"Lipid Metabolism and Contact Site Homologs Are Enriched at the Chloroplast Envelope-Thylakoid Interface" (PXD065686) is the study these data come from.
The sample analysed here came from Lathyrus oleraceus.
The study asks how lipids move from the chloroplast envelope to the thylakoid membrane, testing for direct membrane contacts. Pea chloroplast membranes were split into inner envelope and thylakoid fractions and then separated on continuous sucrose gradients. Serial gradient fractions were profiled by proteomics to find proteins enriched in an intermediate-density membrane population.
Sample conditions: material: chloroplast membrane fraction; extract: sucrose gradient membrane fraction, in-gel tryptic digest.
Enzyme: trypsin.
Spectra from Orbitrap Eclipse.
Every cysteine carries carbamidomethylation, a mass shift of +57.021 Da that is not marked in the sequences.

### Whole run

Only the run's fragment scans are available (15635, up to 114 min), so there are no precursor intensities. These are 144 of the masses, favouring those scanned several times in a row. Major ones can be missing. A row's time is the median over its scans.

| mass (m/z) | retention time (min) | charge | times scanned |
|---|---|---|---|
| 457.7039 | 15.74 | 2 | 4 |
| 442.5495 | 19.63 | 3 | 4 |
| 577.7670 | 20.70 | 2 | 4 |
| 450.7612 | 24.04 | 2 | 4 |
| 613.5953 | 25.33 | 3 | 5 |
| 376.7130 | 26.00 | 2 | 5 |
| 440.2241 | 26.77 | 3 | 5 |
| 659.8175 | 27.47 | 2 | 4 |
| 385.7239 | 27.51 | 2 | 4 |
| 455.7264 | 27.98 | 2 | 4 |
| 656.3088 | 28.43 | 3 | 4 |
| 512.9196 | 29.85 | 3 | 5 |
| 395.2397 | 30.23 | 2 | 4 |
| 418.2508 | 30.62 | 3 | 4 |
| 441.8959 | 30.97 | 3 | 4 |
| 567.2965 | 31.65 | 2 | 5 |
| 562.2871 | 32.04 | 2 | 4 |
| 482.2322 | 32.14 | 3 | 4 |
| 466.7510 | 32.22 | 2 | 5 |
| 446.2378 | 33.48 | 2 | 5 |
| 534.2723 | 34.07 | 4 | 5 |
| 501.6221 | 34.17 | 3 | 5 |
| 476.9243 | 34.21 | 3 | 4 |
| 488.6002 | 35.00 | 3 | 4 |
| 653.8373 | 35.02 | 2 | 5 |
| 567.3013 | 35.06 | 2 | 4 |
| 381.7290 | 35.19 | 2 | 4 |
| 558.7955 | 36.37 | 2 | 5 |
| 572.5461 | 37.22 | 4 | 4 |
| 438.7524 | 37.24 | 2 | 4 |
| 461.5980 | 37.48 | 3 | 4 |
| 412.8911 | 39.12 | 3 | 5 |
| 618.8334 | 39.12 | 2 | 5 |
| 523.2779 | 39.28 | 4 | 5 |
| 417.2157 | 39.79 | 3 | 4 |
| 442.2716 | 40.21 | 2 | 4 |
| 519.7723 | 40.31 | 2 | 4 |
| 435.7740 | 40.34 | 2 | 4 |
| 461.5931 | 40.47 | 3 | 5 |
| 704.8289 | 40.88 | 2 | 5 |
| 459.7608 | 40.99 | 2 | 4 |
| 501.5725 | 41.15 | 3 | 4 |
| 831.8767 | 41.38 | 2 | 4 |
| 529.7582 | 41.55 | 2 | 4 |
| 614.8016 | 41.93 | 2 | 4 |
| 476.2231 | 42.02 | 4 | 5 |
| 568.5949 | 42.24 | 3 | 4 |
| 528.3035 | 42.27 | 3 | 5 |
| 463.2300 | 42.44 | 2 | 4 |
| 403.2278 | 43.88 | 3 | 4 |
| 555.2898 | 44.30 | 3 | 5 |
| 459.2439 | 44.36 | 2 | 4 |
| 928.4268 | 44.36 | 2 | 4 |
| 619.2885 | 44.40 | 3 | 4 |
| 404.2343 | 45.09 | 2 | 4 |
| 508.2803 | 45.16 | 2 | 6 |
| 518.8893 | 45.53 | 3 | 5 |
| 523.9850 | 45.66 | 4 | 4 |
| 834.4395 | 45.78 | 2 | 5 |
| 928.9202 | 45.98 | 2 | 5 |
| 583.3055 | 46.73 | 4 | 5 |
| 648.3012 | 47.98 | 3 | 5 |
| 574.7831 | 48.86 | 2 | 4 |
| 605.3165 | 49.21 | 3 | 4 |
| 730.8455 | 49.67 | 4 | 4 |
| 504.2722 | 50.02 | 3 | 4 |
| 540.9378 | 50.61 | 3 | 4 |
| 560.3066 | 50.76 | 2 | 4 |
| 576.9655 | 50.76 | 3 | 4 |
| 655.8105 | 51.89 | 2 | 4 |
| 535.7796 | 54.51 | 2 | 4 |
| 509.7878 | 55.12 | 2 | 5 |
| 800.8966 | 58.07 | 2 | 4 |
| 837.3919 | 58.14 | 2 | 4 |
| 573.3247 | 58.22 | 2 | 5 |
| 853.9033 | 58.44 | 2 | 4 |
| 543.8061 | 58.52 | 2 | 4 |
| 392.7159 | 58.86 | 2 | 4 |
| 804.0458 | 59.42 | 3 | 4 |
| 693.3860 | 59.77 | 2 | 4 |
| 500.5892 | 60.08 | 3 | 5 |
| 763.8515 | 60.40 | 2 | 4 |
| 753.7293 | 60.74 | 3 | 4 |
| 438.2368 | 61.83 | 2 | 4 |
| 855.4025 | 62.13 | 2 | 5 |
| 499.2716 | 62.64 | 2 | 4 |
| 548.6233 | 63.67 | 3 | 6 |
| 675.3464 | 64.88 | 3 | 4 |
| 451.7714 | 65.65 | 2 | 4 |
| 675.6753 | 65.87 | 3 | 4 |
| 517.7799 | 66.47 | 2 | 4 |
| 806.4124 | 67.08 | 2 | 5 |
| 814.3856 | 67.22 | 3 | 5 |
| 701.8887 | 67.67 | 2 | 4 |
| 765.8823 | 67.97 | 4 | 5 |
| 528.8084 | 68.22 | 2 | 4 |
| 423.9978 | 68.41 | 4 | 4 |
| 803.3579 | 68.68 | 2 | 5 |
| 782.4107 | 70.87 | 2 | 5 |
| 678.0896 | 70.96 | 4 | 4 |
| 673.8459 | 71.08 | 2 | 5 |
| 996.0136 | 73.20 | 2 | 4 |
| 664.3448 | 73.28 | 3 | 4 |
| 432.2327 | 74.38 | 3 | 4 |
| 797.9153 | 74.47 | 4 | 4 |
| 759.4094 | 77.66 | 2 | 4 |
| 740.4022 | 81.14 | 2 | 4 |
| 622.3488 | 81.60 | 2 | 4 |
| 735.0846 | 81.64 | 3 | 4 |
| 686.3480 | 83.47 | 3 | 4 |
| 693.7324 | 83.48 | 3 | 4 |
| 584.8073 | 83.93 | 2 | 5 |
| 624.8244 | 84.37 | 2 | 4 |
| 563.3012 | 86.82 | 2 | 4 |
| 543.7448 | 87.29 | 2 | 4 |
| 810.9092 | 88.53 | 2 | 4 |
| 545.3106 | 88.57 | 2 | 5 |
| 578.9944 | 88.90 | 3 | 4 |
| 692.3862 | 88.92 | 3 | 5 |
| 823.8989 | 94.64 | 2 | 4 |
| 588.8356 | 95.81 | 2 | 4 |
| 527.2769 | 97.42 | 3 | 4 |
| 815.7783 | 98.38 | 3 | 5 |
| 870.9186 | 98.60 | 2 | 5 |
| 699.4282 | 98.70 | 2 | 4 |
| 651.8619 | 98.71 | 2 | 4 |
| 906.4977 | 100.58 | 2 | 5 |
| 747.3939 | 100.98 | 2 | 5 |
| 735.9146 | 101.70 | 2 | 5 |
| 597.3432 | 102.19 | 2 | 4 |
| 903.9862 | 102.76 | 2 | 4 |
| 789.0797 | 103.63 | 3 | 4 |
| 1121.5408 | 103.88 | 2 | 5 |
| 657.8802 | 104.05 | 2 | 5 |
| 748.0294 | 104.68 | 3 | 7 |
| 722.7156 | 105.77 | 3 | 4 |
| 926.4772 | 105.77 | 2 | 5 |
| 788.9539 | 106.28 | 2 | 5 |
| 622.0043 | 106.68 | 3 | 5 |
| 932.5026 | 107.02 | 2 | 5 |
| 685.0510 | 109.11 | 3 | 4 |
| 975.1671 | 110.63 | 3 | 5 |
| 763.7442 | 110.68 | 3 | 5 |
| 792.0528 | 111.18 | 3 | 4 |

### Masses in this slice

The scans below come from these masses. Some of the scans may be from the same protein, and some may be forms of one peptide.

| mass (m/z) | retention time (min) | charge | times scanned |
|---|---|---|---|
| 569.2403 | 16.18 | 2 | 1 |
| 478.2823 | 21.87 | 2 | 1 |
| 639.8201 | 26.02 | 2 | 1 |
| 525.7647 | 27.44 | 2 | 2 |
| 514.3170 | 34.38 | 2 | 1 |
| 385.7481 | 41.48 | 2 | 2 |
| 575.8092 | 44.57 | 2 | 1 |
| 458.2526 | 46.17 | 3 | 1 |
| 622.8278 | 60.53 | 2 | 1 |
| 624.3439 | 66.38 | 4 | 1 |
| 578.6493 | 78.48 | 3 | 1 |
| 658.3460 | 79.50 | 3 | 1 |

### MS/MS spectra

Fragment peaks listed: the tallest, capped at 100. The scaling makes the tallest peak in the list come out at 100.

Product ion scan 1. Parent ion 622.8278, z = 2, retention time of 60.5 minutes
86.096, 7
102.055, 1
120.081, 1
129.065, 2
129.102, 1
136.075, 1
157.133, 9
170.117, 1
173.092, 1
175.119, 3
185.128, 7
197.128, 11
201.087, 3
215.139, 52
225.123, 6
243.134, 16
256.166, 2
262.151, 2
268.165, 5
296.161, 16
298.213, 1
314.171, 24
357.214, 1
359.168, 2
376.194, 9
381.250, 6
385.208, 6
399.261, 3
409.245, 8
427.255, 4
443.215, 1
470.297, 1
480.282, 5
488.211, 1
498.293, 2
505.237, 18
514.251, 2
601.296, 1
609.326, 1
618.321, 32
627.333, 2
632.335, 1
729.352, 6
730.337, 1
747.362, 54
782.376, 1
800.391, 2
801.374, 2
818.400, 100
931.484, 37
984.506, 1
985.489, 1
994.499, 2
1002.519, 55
Identified fragments:
175.119	y1 +R
262.151	y2 +S
376.194	y3 +N
505.237	y4 +E
618.321	y5 +I
747.362	y6 +E
818.400	y7 +A
931.484	y8 +L
1002.519	y9 +A
243.134	b2 +EI
314.171	b3 +A
427.255	b4 +L
498.293	b5 +A
627.333	b6 +E
359.168	y3-NH3
488.211	y4-NH3
601.296	y5-NH3
729.352	y6-H2O
730.337	y6-NH3
800.391	y7-H2O
801.374	y7-NH3
984.506	y9-H2O
985.489	y9-NH3
225.123	b2-H2O
296.161	b3-H2O
409.245	b4-H2O
480.282	b5-H2O
609.326	b6-H2O
102.055	a1
215.139	a2
399.261	a4
470.297	a5
157.133	IA-CO internal
173.092	AE-CO internal
185.128	IA internal
201.087	AE internal
256.166	ALA internal
298.213	IAL internal
385.208	ALAE internal
443.215	AEIE internal
86.096	immonium L/I
Assignment: EIALAEIENSR (confident)
Source protein: Plastid division protein PDV2 (KIW84_075564, A0A9D4VVP6)

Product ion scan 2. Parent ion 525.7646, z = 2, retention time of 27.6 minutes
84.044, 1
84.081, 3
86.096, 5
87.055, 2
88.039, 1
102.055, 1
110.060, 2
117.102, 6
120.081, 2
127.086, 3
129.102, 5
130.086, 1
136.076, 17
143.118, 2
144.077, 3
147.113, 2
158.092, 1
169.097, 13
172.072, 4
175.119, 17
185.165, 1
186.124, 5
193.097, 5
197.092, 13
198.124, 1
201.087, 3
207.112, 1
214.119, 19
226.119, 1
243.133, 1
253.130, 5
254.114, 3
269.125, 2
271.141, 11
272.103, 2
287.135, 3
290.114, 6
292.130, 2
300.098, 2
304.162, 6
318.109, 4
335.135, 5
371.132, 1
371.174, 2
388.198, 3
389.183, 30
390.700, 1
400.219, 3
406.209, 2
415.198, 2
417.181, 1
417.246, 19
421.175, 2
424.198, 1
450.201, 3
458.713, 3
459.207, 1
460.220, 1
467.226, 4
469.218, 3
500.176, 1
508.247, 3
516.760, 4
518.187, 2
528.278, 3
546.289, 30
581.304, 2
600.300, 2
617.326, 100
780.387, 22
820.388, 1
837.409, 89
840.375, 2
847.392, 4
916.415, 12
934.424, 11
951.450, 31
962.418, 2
Identified fragments:
175.119	y1 +R
304.162	y2 +E
417.246	y3 +I
546.289	y4 +E
617.326	y5 +A
780.387	y6 +Y
390.700	y6++
837.409	y7 +G
951.450	y8 +N
214.119	b2 +VN
271.141	b3 +G
158.092	y1-NH3
287.135	y2-NH3
400.219	y3-NH3
528.278	y4-H2O
600.300	y5-NH3
820.388	y7-NH3
934.424	y8-NH3
467.226	y8-H2O++
197.092	b2-NH3
253.130	b3-H2O
254.114	b3-NH3
417.181	b4-NH3
186.124	a2
516.760	p-H2O++
144.077	NG-CO internal
172.072	NG internal
201.087	AE internal
243.133	EI internal
292.130	GYA internal
335.135	NGY internal
421.175	GYAE internal
84.044	immonium E-H2O
86.096	immonium L/I
87.055	immonium N
102.055	immonium E
136.076	immonium Y
Assignment: VNGYAEIER (confident)
Source protein: ATP synthase subunit b, chloroplastic (atpF, P08214)

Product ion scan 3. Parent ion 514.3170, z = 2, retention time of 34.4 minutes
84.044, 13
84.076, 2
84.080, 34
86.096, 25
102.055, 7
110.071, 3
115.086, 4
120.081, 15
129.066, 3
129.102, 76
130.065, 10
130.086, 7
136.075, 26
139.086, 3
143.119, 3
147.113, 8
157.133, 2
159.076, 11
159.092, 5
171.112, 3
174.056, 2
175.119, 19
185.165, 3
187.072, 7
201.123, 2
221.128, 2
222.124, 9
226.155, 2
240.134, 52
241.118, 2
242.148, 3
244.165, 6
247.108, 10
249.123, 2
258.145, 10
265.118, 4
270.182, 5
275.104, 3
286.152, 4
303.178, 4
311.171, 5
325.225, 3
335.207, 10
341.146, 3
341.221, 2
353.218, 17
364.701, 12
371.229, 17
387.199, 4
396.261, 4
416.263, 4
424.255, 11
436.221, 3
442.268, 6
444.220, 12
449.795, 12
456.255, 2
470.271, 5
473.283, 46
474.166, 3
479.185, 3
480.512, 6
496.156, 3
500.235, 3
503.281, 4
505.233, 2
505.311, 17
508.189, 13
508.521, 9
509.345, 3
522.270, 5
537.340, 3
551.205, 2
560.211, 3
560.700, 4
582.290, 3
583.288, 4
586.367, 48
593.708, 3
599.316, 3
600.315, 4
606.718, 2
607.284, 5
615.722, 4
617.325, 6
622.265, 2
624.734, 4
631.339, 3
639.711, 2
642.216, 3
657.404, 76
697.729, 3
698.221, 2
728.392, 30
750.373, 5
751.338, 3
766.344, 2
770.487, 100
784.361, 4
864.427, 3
Identified fragments:
175.119	y1 +R
303.178	y2 +Q
416.263	y3 +L
473.283	y4 +G
586.367	y5 +L
657.404	y6 +A
770.487	y7 +L
449.795	y8++ +K
258.145	b2 +EK
371.229	b3 +L
442.268	b4 +A
286.152	y2-NH3
456.255	y4-NH3
240.134	b2-H2O
241.118	b2-NH3
353.218	b3-H2O
424.255	b4-H2O
537.340	b5-H2O
102.055	a1
505.311	p-H2O++
143.119	LG-CO internal
171.112	LG internal
242.148	LQ internal
84.044	immonium E-H2O
84.080	immonium K-NH3
86.096	immonium L/I
Assignment: EKLALGLQR (confident)
Source protein: ABC transporter I member 11 (KIW84_035469, A0A9D4Y1D5)

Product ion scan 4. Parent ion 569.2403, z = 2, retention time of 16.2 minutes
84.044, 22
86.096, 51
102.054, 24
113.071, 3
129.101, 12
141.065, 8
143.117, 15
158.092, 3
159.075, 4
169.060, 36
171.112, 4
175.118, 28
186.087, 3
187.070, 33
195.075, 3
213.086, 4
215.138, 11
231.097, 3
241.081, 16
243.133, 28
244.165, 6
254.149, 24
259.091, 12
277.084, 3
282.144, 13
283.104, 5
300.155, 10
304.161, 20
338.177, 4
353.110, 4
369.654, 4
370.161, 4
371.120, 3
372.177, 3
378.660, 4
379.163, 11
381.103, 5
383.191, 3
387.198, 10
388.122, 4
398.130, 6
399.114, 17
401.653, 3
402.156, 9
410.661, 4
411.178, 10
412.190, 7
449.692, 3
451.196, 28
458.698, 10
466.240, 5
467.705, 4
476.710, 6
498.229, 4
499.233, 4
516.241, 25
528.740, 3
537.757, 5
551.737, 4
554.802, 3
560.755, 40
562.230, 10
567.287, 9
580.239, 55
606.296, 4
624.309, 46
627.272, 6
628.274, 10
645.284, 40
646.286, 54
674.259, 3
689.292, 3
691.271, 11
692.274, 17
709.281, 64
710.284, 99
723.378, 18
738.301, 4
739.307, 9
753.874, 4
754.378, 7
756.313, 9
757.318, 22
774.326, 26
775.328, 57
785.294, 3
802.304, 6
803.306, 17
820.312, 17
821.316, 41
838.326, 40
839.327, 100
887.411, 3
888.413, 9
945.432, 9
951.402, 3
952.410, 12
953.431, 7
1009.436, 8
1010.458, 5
Identified fragments:
175.118	y1 +R
304.161	y2 +E
451.196	y3 +M[+15.9949]
580.239	y4 +E
709.281	y5 +E
838.326	y6 +E
951.402	y7 +L
187.070	b2 +EG
300.155	b3 +L
158.092	y1-NH3
387.198	y3-CH4SO
516.241	y4-CH4SO
562.230	y4-H2O
645.284	y5-CH4SO
691.271	y5-H2O
774.326	y6-CH4SO
820.312	y6-H2O
410.661	y6-H2O++
887.411	y7-CH4SO
169.060	b2-H2O
282.144	b3-H2O
102.054	a1
159.075	a2
372.177	LEE internal
84.044	immonium E-H2O
86.096	immonium L/I
Assignment: EGLEEEM[+15.9949]ER (confident)
Source protein: pyruvate dehydrogenase (acetyl-transferring) (KIW84_072048, A0A9D4VME0)

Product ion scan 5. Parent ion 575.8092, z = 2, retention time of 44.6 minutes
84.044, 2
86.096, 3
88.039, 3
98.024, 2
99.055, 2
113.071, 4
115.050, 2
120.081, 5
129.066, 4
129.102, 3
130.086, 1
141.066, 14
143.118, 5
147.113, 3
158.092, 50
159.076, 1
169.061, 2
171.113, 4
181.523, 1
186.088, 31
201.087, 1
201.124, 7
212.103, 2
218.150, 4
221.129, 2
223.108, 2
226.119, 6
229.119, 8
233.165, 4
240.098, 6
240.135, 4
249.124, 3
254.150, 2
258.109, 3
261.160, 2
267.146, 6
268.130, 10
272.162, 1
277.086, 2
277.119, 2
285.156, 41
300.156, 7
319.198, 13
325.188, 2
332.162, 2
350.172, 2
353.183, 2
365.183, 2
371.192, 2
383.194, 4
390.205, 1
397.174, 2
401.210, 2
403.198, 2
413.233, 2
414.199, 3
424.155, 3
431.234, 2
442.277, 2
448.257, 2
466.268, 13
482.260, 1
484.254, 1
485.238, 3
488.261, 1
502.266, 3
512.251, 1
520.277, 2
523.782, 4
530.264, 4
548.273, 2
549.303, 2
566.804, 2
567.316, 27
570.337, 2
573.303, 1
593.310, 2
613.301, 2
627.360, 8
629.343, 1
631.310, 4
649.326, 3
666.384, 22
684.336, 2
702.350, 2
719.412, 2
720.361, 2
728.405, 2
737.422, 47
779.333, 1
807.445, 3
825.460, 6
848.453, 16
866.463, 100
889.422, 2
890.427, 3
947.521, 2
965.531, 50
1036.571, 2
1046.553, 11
Identified fragments:
147.113	y1 +K
218.150	y2 +A
319.198	y3 +T
466.268	y4 +F
567.316	y5 +T
666.384	y6 +V
737.422	y7 +A
866.463	y8 +E
965.531	y9 +V
1036.571	y10 +A
186.088	b2 +NA
285.156	b3 +V
414.199	b4 +E
485.238	b5 +A
129.102	y1-H2O
130.086	y1-NH3
201.124	y2-NH3
448.257	y4-H2O
549.303	y5-H2O
719.412	y7-H2O
848.453	y8-H2O
947.521	y9-H2O
169.061	b2-NH3
267.146	b3-H2O
268.130	b3-NH3
397.174	b4-NH3
158.092	a2
566.804	p-H2O++
143.118	AV-CO internal
171.113	AV internal
201.087	EA internal
221.129	TF-CO internal
229.119	VE internal
249.124	TF internal
254.150	AVT-H2O internal
272.162	AVT internal
300.156	AVE internal
332.162	TFT-H2O internal
350.172	TFT internal
371.192	AVEA internal
84.044	immonium E-H2O
120.081	immonium F
Assignment: NAVEAVTFTAK (confident)
Source protein: PDZ domain-containing protein (KIW84_075429, A0A9D4VWN6)

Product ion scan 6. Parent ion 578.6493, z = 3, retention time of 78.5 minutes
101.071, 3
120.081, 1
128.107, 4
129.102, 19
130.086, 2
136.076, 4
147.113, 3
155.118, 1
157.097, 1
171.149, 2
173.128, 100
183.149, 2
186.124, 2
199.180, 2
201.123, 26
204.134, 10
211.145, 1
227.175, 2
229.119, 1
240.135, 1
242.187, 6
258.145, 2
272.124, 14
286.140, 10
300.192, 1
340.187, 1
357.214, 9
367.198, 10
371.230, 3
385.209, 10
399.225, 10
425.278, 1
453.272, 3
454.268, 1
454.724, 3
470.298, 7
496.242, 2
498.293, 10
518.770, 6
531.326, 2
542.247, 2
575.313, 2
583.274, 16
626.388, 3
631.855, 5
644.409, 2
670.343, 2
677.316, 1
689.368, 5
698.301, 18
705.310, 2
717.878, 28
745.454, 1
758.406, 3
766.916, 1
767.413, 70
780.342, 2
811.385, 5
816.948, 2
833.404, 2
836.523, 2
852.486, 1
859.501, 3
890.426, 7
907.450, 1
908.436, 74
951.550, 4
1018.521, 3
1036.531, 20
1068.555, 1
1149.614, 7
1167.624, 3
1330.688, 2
Identified fragments:
147.113	y1 +K
204.134	y2 +G
367.198	y3 +Y
496.242	y4 +E
583.274	y5 +S
698.301	y6 +N[+0.9840]
811.385	y7 +L
908.436	y8 +P
454.724	y8++
1036.531	y9 +K
518.770	y9++
1149.614	y10 +L
575.313	y10++
631.855	y11++ +L
689.368	y12++ +D
717.878	y13++ +G
767.413	y14++ +V
816.948	y15++ +V
201.123	b2 +TV
300.192	b3 +V
357.214	b4 +G
129.102	y1-H2O
130.086	y1-NH3
186.124	y2-H2O
890.426	y8-H2O
1018.521	y9-H2O
758.406	y14-H2O++
173.128	a2
157.097	VG internal
183.149	PL-CO internal
199.180	LL-CO internal
211.145	PL internal
227.175	LL internal
229.119	DL internal
242.187	LK internal
272.124	VGD internal
286.140	GDL internal
385.209	VGDL internal
399.225	GDLL internal
454.268	KPLN[+0.9840] internal
470.298	DLLK internal
542.247	PLN[+0.9840]SE internal
705.310	PLN[+0.9840]SEY internal
136.076	immonium Y
Assignment: TVVGDLLKPLN[+0.9840]SEYGK (confident)
Source protein: Photosystem II reaction center protein H (psbH, D5MAL9)

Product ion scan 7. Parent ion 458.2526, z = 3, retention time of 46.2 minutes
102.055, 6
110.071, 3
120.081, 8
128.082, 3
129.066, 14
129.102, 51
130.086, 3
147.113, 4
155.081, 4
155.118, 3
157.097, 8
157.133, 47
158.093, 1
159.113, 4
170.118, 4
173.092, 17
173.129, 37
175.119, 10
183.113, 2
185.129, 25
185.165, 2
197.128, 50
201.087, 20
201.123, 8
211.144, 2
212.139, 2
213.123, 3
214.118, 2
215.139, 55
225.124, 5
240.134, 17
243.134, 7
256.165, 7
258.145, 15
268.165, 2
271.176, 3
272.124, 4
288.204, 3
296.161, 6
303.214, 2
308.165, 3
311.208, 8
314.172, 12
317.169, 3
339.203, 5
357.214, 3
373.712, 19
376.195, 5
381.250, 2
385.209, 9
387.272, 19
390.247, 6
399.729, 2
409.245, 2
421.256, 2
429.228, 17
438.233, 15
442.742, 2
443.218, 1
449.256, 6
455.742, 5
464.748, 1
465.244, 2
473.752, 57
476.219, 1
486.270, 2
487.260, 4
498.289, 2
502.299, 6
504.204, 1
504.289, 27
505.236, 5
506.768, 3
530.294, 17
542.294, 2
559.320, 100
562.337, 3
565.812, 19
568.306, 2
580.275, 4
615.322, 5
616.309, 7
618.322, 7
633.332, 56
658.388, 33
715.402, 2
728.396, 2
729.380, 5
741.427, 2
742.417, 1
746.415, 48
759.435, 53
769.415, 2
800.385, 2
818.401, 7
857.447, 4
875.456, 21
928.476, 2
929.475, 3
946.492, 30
Relative to scan 1, this peptide measures about 128.09 Da heavier. Recurring here: that scan's b2, b3 and b5. Moved by the same mass: that scan's y1 to 303.214 (y2 here), y2 to 390.247 (y3 here), y3 to 504.289 (y4 here), y4 to 633.332 (y5 here), y5 to 746.415 (y6 here).
Identified fragments:
147.113	y1 +K
303.214	y2 +R
390.247	y3 +S
504.289	y4 +N
633.332	y5 +E
317.169	y5++
746.415	y6 +I
373.712	y6++
875.456	y7 +E
438.233	y7++
946.492	y8 +A
473.752	y8++
530.294	y9++ +L
565.812	y10++ +A
243.134	b2 +EI
314.172	b3 +A
498.289	b5 +LA
129.102	y1-H2O
130.086	y1-NH3
487.260	y4-NH3
615.322	y5-H2O
616.309	y5-NH3
308.165	y5-H2O++
857.447	y7-H2O
429.228	y7-H2O++
929.475	y8-NH3
464.748	y8-H2O++
225.124	b2-H2O
296.161	b3-H2O
409.245	b4-H2O
102.055	a1
215.139	a2
157.133	IA-CO internal
173.092	AE-CO internal
185.129	IA internal
201.087	AE internal
256.165	ALA internal
385.209	ALAE internal
Assignment: EIALAEIENSRK (confident)
Source protein: Plastid division protein PDV2 (KIW84_075564, A0A9D4VVP6)
Further peaks fit a co-eluting peptide: GVTVGDVIR, charge 2, m/z 458.27; its peaks: b2 157.097, y1 175.119, b3 258.145, y2 288.204, b4 357.214, y3 387.272, y4 502.299, y5 559.320, y6 658.388, y7 759.435

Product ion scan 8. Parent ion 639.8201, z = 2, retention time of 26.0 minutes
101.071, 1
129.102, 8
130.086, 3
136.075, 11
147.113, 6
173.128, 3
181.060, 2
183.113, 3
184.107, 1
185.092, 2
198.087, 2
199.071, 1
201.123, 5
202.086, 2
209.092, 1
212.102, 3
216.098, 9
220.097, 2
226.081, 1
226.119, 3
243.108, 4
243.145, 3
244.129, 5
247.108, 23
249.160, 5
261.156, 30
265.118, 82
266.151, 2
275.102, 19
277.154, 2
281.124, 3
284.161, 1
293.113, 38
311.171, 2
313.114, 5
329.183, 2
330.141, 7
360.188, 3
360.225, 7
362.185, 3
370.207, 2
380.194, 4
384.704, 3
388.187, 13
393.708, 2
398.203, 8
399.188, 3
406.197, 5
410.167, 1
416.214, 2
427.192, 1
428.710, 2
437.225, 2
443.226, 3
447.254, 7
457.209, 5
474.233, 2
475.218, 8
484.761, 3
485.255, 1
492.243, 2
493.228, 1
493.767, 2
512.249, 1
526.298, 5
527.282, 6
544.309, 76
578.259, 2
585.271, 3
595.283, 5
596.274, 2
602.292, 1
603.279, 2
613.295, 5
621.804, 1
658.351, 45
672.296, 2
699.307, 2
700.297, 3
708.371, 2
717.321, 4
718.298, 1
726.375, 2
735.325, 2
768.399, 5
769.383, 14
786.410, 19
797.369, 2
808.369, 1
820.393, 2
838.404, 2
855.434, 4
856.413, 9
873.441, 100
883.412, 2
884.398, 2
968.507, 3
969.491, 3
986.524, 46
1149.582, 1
Identified fragments:
147.113	y1 +K
261.156	y2 +N
360.225	y3 +V
447.254	y4 +S
544.309	y5 +P
658.351	y6 +N
786.410	y7 +Q
393.708	y7++
873.441	y8 +S
437.225	y8++
986.524	y9 +L
493.767	y9++
1149.582	y10 +Y
293.113	b2 +EY
406.197	b3 +L
493.228	b4 +S
735.325	b6 +QN
129.102	y1-H2O
130.086	y1-NH3
243.145	y2-H2O
244.129	y2-NH3
526.298	y5-H2O
527.282	y5-NH3
768.399	y7-H2O
769.383	y7-NH3
384.704	y7-H2O++
855.434	y8-H2O
856.413	y8-NH3
428.710	y8-NH3++
968.507	y9-H2O
969.491	y9-NH3
484.761	y9-H2O++
485.255	y9-NH3++
275.102	b2-H2O
388.187	b3-H2O
475.218	b4-H2O
603.279	b5-H2O
717.321	b6-H2O
718.298	b6-NH3
265.118	a2
173.128	LS-CO internal
183.113	LS-H2O internal
184.107	NP-CO internal
185.092	PS internal
198.087	SQ-H2O internal
201.123	LS internal
212.102	NP internal
216.098	SQ internal
243.108	QN internal
249.160	YL-CO internal
266.151	PSV-H2O internal
277.154	YL internal
284.161	PSV internal
311.171	LSQ-H2O internal
329.183	LSQ internal
330.141	SQN internal
398.203	NPSV internal
427.192	SQNP internal
443.226	LSQN internal
492.243	YLSQ internal
101.071	immonium Q
136.075	immonium Y
Assignment: EYLSQNPSVNK (confident)
Source protein: Plastid division protein PDV2 (KIW84_075564, A0A9D4VVP6)

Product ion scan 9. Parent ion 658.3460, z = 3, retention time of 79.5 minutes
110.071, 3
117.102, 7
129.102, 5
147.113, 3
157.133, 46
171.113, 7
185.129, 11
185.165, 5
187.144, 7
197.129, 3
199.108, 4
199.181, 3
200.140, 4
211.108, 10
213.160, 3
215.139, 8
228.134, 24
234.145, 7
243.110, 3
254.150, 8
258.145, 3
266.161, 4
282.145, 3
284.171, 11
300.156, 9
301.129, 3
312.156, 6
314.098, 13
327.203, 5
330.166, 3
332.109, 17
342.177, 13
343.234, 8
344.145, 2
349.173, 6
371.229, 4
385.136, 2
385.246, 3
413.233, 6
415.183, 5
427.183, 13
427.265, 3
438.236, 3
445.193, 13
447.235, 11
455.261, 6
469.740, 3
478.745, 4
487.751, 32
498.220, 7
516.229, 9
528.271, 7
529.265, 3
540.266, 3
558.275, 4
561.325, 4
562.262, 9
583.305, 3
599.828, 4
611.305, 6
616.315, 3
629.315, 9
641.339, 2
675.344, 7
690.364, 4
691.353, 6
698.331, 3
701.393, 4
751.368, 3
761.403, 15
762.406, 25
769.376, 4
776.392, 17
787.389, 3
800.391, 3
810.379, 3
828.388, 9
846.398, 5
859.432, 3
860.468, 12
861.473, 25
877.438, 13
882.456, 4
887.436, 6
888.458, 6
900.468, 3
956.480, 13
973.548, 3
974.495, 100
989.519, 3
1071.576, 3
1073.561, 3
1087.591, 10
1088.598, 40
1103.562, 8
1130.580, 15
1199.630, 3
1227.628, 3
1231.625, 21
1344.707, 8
Identified fragments:
147.113	y1 +K
284.171	y2 +H
447.235	y3 +Y
562.262	y4 +D
675.344	y5 +I
776.392	y6 +T
877.438	y7 +T
974.495	y8 +P
487.751	y8++
1073.561	y9 +V
1130.580	y10 +G
1231.625	y11 +T
616.315	y11++
1344.707	y12 +I
185.129	b2 +AL
300.156	b3 +D
415.183	b4 +D
516.229	b5 +T
629.315	b6 +I
900.468	b9 +ITG
129.102	y1-H2O
266.161	y2-H2O
859.432	y7-H2O
956.480	y8-H2O
478.745	y8-H2O++
282.145	b3-H2O
498.220	b5-H2O
611.305	b6-H2O
882.456	b9-H2O
157.133	a2
171.113	PT-CO internal
187.144	TI-CO internal
197.129	VP internal
199.108	PT internal
215.139	TI internal
254.150	GVP internal
258.145	TGV internal
301.129	YH internal
312.156	DTI-H2O internal
314.098	DDT-H2O internal
330.166	DTI internal
332.109	DDT internal
344.145	LDD internal
371.229	ITGV internal
385.246	IITG internal
445.193	LDDT internal
110.071	immonium H
Assignment: ALDDTIITGVPTTIDYHK (confident)
Source protein: Biotin carboxylase (KIW84_070615, A0A9D4VGS8)
Further peaks fit a co-eluting peptide: VQNLVAEIVDSK, charge 2, m/z 657.87; its peaks: b2 228.134, y2 234.145, b3 342.177, y3 349.173, b4 455.261, y5 561.325, y6 690.364, y7 761.403, y8 860.468, y10 1087.591

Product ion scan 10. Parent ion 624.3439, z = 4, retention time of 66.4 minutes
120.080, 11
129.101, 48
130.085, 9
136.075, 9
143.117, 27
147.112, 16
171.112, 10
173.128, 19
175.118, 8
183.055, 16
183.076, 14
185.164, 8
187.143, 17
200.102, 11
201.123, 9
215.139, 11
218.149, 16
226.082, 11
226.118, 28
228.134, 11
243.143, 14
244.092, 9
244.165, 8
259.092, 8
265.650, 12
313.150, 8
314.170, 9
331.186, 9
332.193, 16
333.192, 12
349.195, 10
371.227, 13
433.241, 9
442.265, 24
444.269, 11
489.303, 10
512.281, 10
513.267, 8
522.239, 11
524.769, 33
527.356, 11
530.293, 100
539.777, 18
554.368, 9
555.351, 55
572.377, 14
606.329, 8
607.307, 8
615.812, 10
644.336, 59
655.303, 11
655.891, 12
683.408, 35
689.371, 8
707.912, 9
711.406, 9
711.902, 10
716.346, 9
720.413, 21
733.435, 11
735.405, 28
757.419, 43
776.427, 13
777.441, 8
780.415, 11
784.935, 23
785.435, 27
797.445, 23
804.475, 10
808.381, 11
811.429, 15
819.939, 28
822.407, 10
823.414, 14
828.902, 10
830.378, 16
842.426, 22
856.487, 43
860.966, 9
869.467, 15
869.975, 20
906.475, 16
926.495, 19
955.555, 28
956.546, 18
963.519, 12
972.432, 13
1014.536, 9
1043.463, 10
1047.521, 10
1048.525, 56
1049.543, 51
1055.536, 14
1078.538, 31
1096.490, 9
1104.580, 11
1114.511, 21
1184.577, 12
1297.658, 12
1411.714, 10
Identified fragments:
147.112	y1 +K
218.149	y2 +A
332.193	y3 +N
433.241	y4 +T
530.293	y5 +P
265.650	y5++
644.336	y6 +N
757.419	y7 +I
856.487	y8 +V
955.555	y9 +V
655.891	y12++ +LNK
720.413	y13++ +E
784.935	y14++ +E
906.475	y16++ +NE
371.227	b3 +KLE
442.265	b4 +A
555.351	b5 +L
683.408	b6 +Q
797.445	b7 +N
926.495	b8 +E
1055.536	b9 +E
1184.577	b10 +E
1297.658	b11 +L
1411.714	b12 +N
819.939	b14++ +KV
869.467	b15++ +V
129.101	y1-H2O
130.085	y1-NH3
201.123	y2-NH3
512.281	y5-H2O
513.267	y5-NH3
711.406	y13-H2O++
711.902	y13-NH3++
776.427	y14-NH3++
780.415	b7-NH3
811.429	b14-NH3++
860.966	b15-NH3++
527.356	a5
226.082	NE-H2O internal
228.134	LN internal
243.143	NK internal
244.092	NE internal
259.092	EE internal
313.150	NPT internal
314.170	LEA internal
785.435	y14++ isotope
869.975	b15++ isotope
Assignment: KLEALQNEEELNKVVINPTNAK (confident)
Source protein: Sister chromatid cohesion protein 1 (KIW84_050274, A0A9D4WI47)

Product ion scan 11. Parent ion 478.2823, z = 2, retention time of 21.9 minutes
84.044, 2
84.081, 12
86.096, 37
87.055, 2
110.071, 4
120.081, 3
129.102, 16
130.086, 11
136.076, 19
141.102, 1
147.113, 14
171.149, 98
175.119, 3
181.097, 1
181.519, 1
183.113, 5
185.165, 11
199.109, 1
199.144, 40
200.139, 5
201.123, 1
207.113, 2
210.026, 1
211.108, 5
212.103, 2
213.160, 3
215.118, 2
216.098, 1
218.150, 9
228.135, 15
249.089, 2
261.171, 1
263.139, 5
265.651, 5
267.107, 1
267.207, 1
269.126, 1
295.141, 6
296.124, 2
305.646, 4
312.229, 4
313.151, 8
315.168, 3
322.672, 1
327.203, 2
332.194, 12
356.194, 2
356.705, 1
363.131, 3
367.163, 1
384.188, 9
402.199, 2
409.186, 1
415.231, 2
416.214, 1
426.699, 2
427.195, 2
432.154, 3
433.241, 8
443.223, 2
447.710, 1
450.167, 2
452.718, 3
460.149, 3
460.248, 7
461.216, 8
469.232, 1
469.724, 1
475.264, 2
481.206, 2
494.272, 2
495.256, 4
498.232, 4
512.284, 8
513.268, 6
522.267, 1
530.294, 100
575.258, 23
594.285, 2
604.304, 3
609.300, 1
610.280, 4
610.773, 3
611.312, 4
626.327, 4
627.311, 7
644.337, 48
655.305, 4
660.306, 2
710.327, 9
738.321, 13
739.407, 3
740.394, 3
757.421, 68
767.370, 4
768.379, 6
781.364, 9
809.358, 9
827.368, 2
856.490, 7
Against scan 10, this peptide measures about 1538.80 Da lighter. Recurring here: scan 10's y2, y3, y4, y5, y5++, y6, y7 and y8.
Identified fragments:
147.113	y1 +K
218.150	y2 +A
332.194	y3 +N
433.241	y4 +T
530.294	y5 +P
265.651	y5++
644.337	y6 +N
322.672	y6++
757.421	y7 +I
856.490	y8 +V
199.144	b2 +VV
312.229	b3 +I
129.102	y1-H2O
130.086	y1-NH3
200.139	y2-H2O
201.123	y2-NH3
315.168	y3-NH3
415.231	y4-H2O
416.214	y4-NH3
512.284	y5-H2O
513.268	y5-NH3
626.327	y6-H2O
627.311	y6-NH3
739.407	y7-H2O
740.394	y7-NH3
171.149	a2
181.097	PT-H2O internal
185.165	VI-CO internal
199.109	PT internal
212.103	NP internal
213.160	VI internal
216.098	TN internal
228.135	IN internal
295.141	NPT-H2O internal
313.151	NPT internal
327.203	VIN internal
384.188	PTNA internal
427.195	NPTN internal
84.081	immonium K-NH3
86.096	immonium L/I
87.055	immonium N
Assignment: VVINPTNAK (confident)
Source protein: Sister chromatid cohesion protein 1 (KIW84_050274, A0A9D4WI47)

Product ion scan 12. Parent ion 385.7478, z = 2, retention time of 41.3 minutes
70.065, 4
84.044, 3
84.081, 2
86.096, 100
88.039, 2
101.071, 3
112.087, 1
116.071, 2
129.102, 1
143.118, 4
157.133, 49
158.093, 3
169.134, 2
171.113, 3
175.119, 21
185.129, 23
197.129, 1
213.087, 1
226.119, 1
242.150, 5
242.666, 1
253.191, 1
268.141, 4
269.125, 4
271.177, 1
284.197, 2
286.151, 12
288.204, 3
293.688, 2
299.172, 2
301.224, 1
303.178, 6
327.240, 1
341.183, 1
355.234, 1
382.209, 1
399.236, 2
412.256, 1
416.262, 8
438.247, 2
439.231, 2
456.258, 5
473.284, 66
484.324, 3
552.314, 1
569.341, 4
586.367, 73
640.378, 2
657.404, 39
Compared with scan 3, the neutral mass is about 257.14 Da lighter. Recurring here: scan 3's y1, y2, y3, y4, y5 and y6. Moved by the same mass: scan 3's b4 to 185.129 (b2 here).
Identified fragments:
175.119	y1 +R
303.178	y2 +Q
416.262	y3 +L
473.284	y4 +G
586.367	y5 +L
293.688	y5++
657.404	y6 +A
185.129	b2 +LA
355.234	b4 +LG
158.093	y1-NH3
286.151	y2-NH3
399.236	y3-NH3
456.258	y4-NH3
569.341	y5-NH3
640.378	y6-NH3
157.133	a2
327.240	a4
143.118	LG-CO internal
171.113	LG internal
242.150	LQ internal
284.197	LGL internal
299.172	GLQ internal
412.256	LGLQ internal
84.044	immonium Q-NH3
86.096	immonium L/I
101.071	immonium Q
112.087	immonium R-NH3
Assignment: LALGLQR (confident)
Source protein: ABC transporter I member 11 (KIW84_035469, A0A9D4Y1D5)

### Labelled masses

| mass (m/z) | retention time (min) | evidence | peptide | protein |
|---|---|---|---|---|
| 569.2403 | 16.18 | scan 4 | EGLEEEM[+15.9949]ER | pyruvate dehydrogenase (acetyl-transferring) (A0A9D4VME0) |
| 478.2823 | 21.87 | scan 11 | VVINPTNAK | Sister chromatid cohesion protein 1 (A0A9D4WI47) |
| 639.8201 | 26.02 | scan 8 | EYLSQNPSVNK | Plastid division protein PDV2 (A0A9D4VVP6) |
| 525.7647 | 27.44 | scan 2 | VNGYAEIER | atpF |
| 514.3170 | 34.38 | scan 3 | EKLALGLQR | ABC transporter I member 11 (A0A9D4Y1D5) |
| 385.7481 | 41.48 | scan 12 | LALGLQR | ABC transporter I member 11 (A0A9D4Y1D5) |
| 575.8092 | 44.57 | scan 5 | NAVEAVTFTAK | PDZ domain-containing protein (A0A9D4VWN6) |
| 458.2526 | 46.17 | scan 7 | EIALAEIENSRK | Plastid division protein PDV2 (A0A9D4VVP6) |
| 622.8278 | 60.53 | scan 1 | EIALAEIENSR | Plastid division protein PDV2 (A0A9D4VVP6) |
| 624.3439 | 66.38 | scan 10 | KLEALQNEEELNKVVINPTNAK | Sister chromatid cohesion protein 1 (A0A9D4WI47) |
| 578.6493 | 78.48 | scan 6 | TVVGDLLKPLN[+0.9840]SEYGK | psbH |
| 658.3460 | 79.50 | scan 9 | ALDDTIITGVPTTIDYHK | Biotin carboxylase (A0A9D4VGS8) |

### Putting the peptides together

- Scans 1, 7 and 8: 3 peptides of Plastid division protein PDV2 (KIW84_075564, A0A9D4VVP6). These scans cover residues 78-89 and 141-151 of its 285 residues.
- Scans 3 and 12: 2 peptides of ABC transporter I member 11 (KIW84_035469, A0A9D4Y1D5). These scans cover residues 182-190 of its 293 residues.
- Scans 10 and 11: 2 peptides of Sister chromatid cohesion protein 1 (KIW84_050274, A0A9D4WI47). These scans cover residues 252-273 of its 325 residues.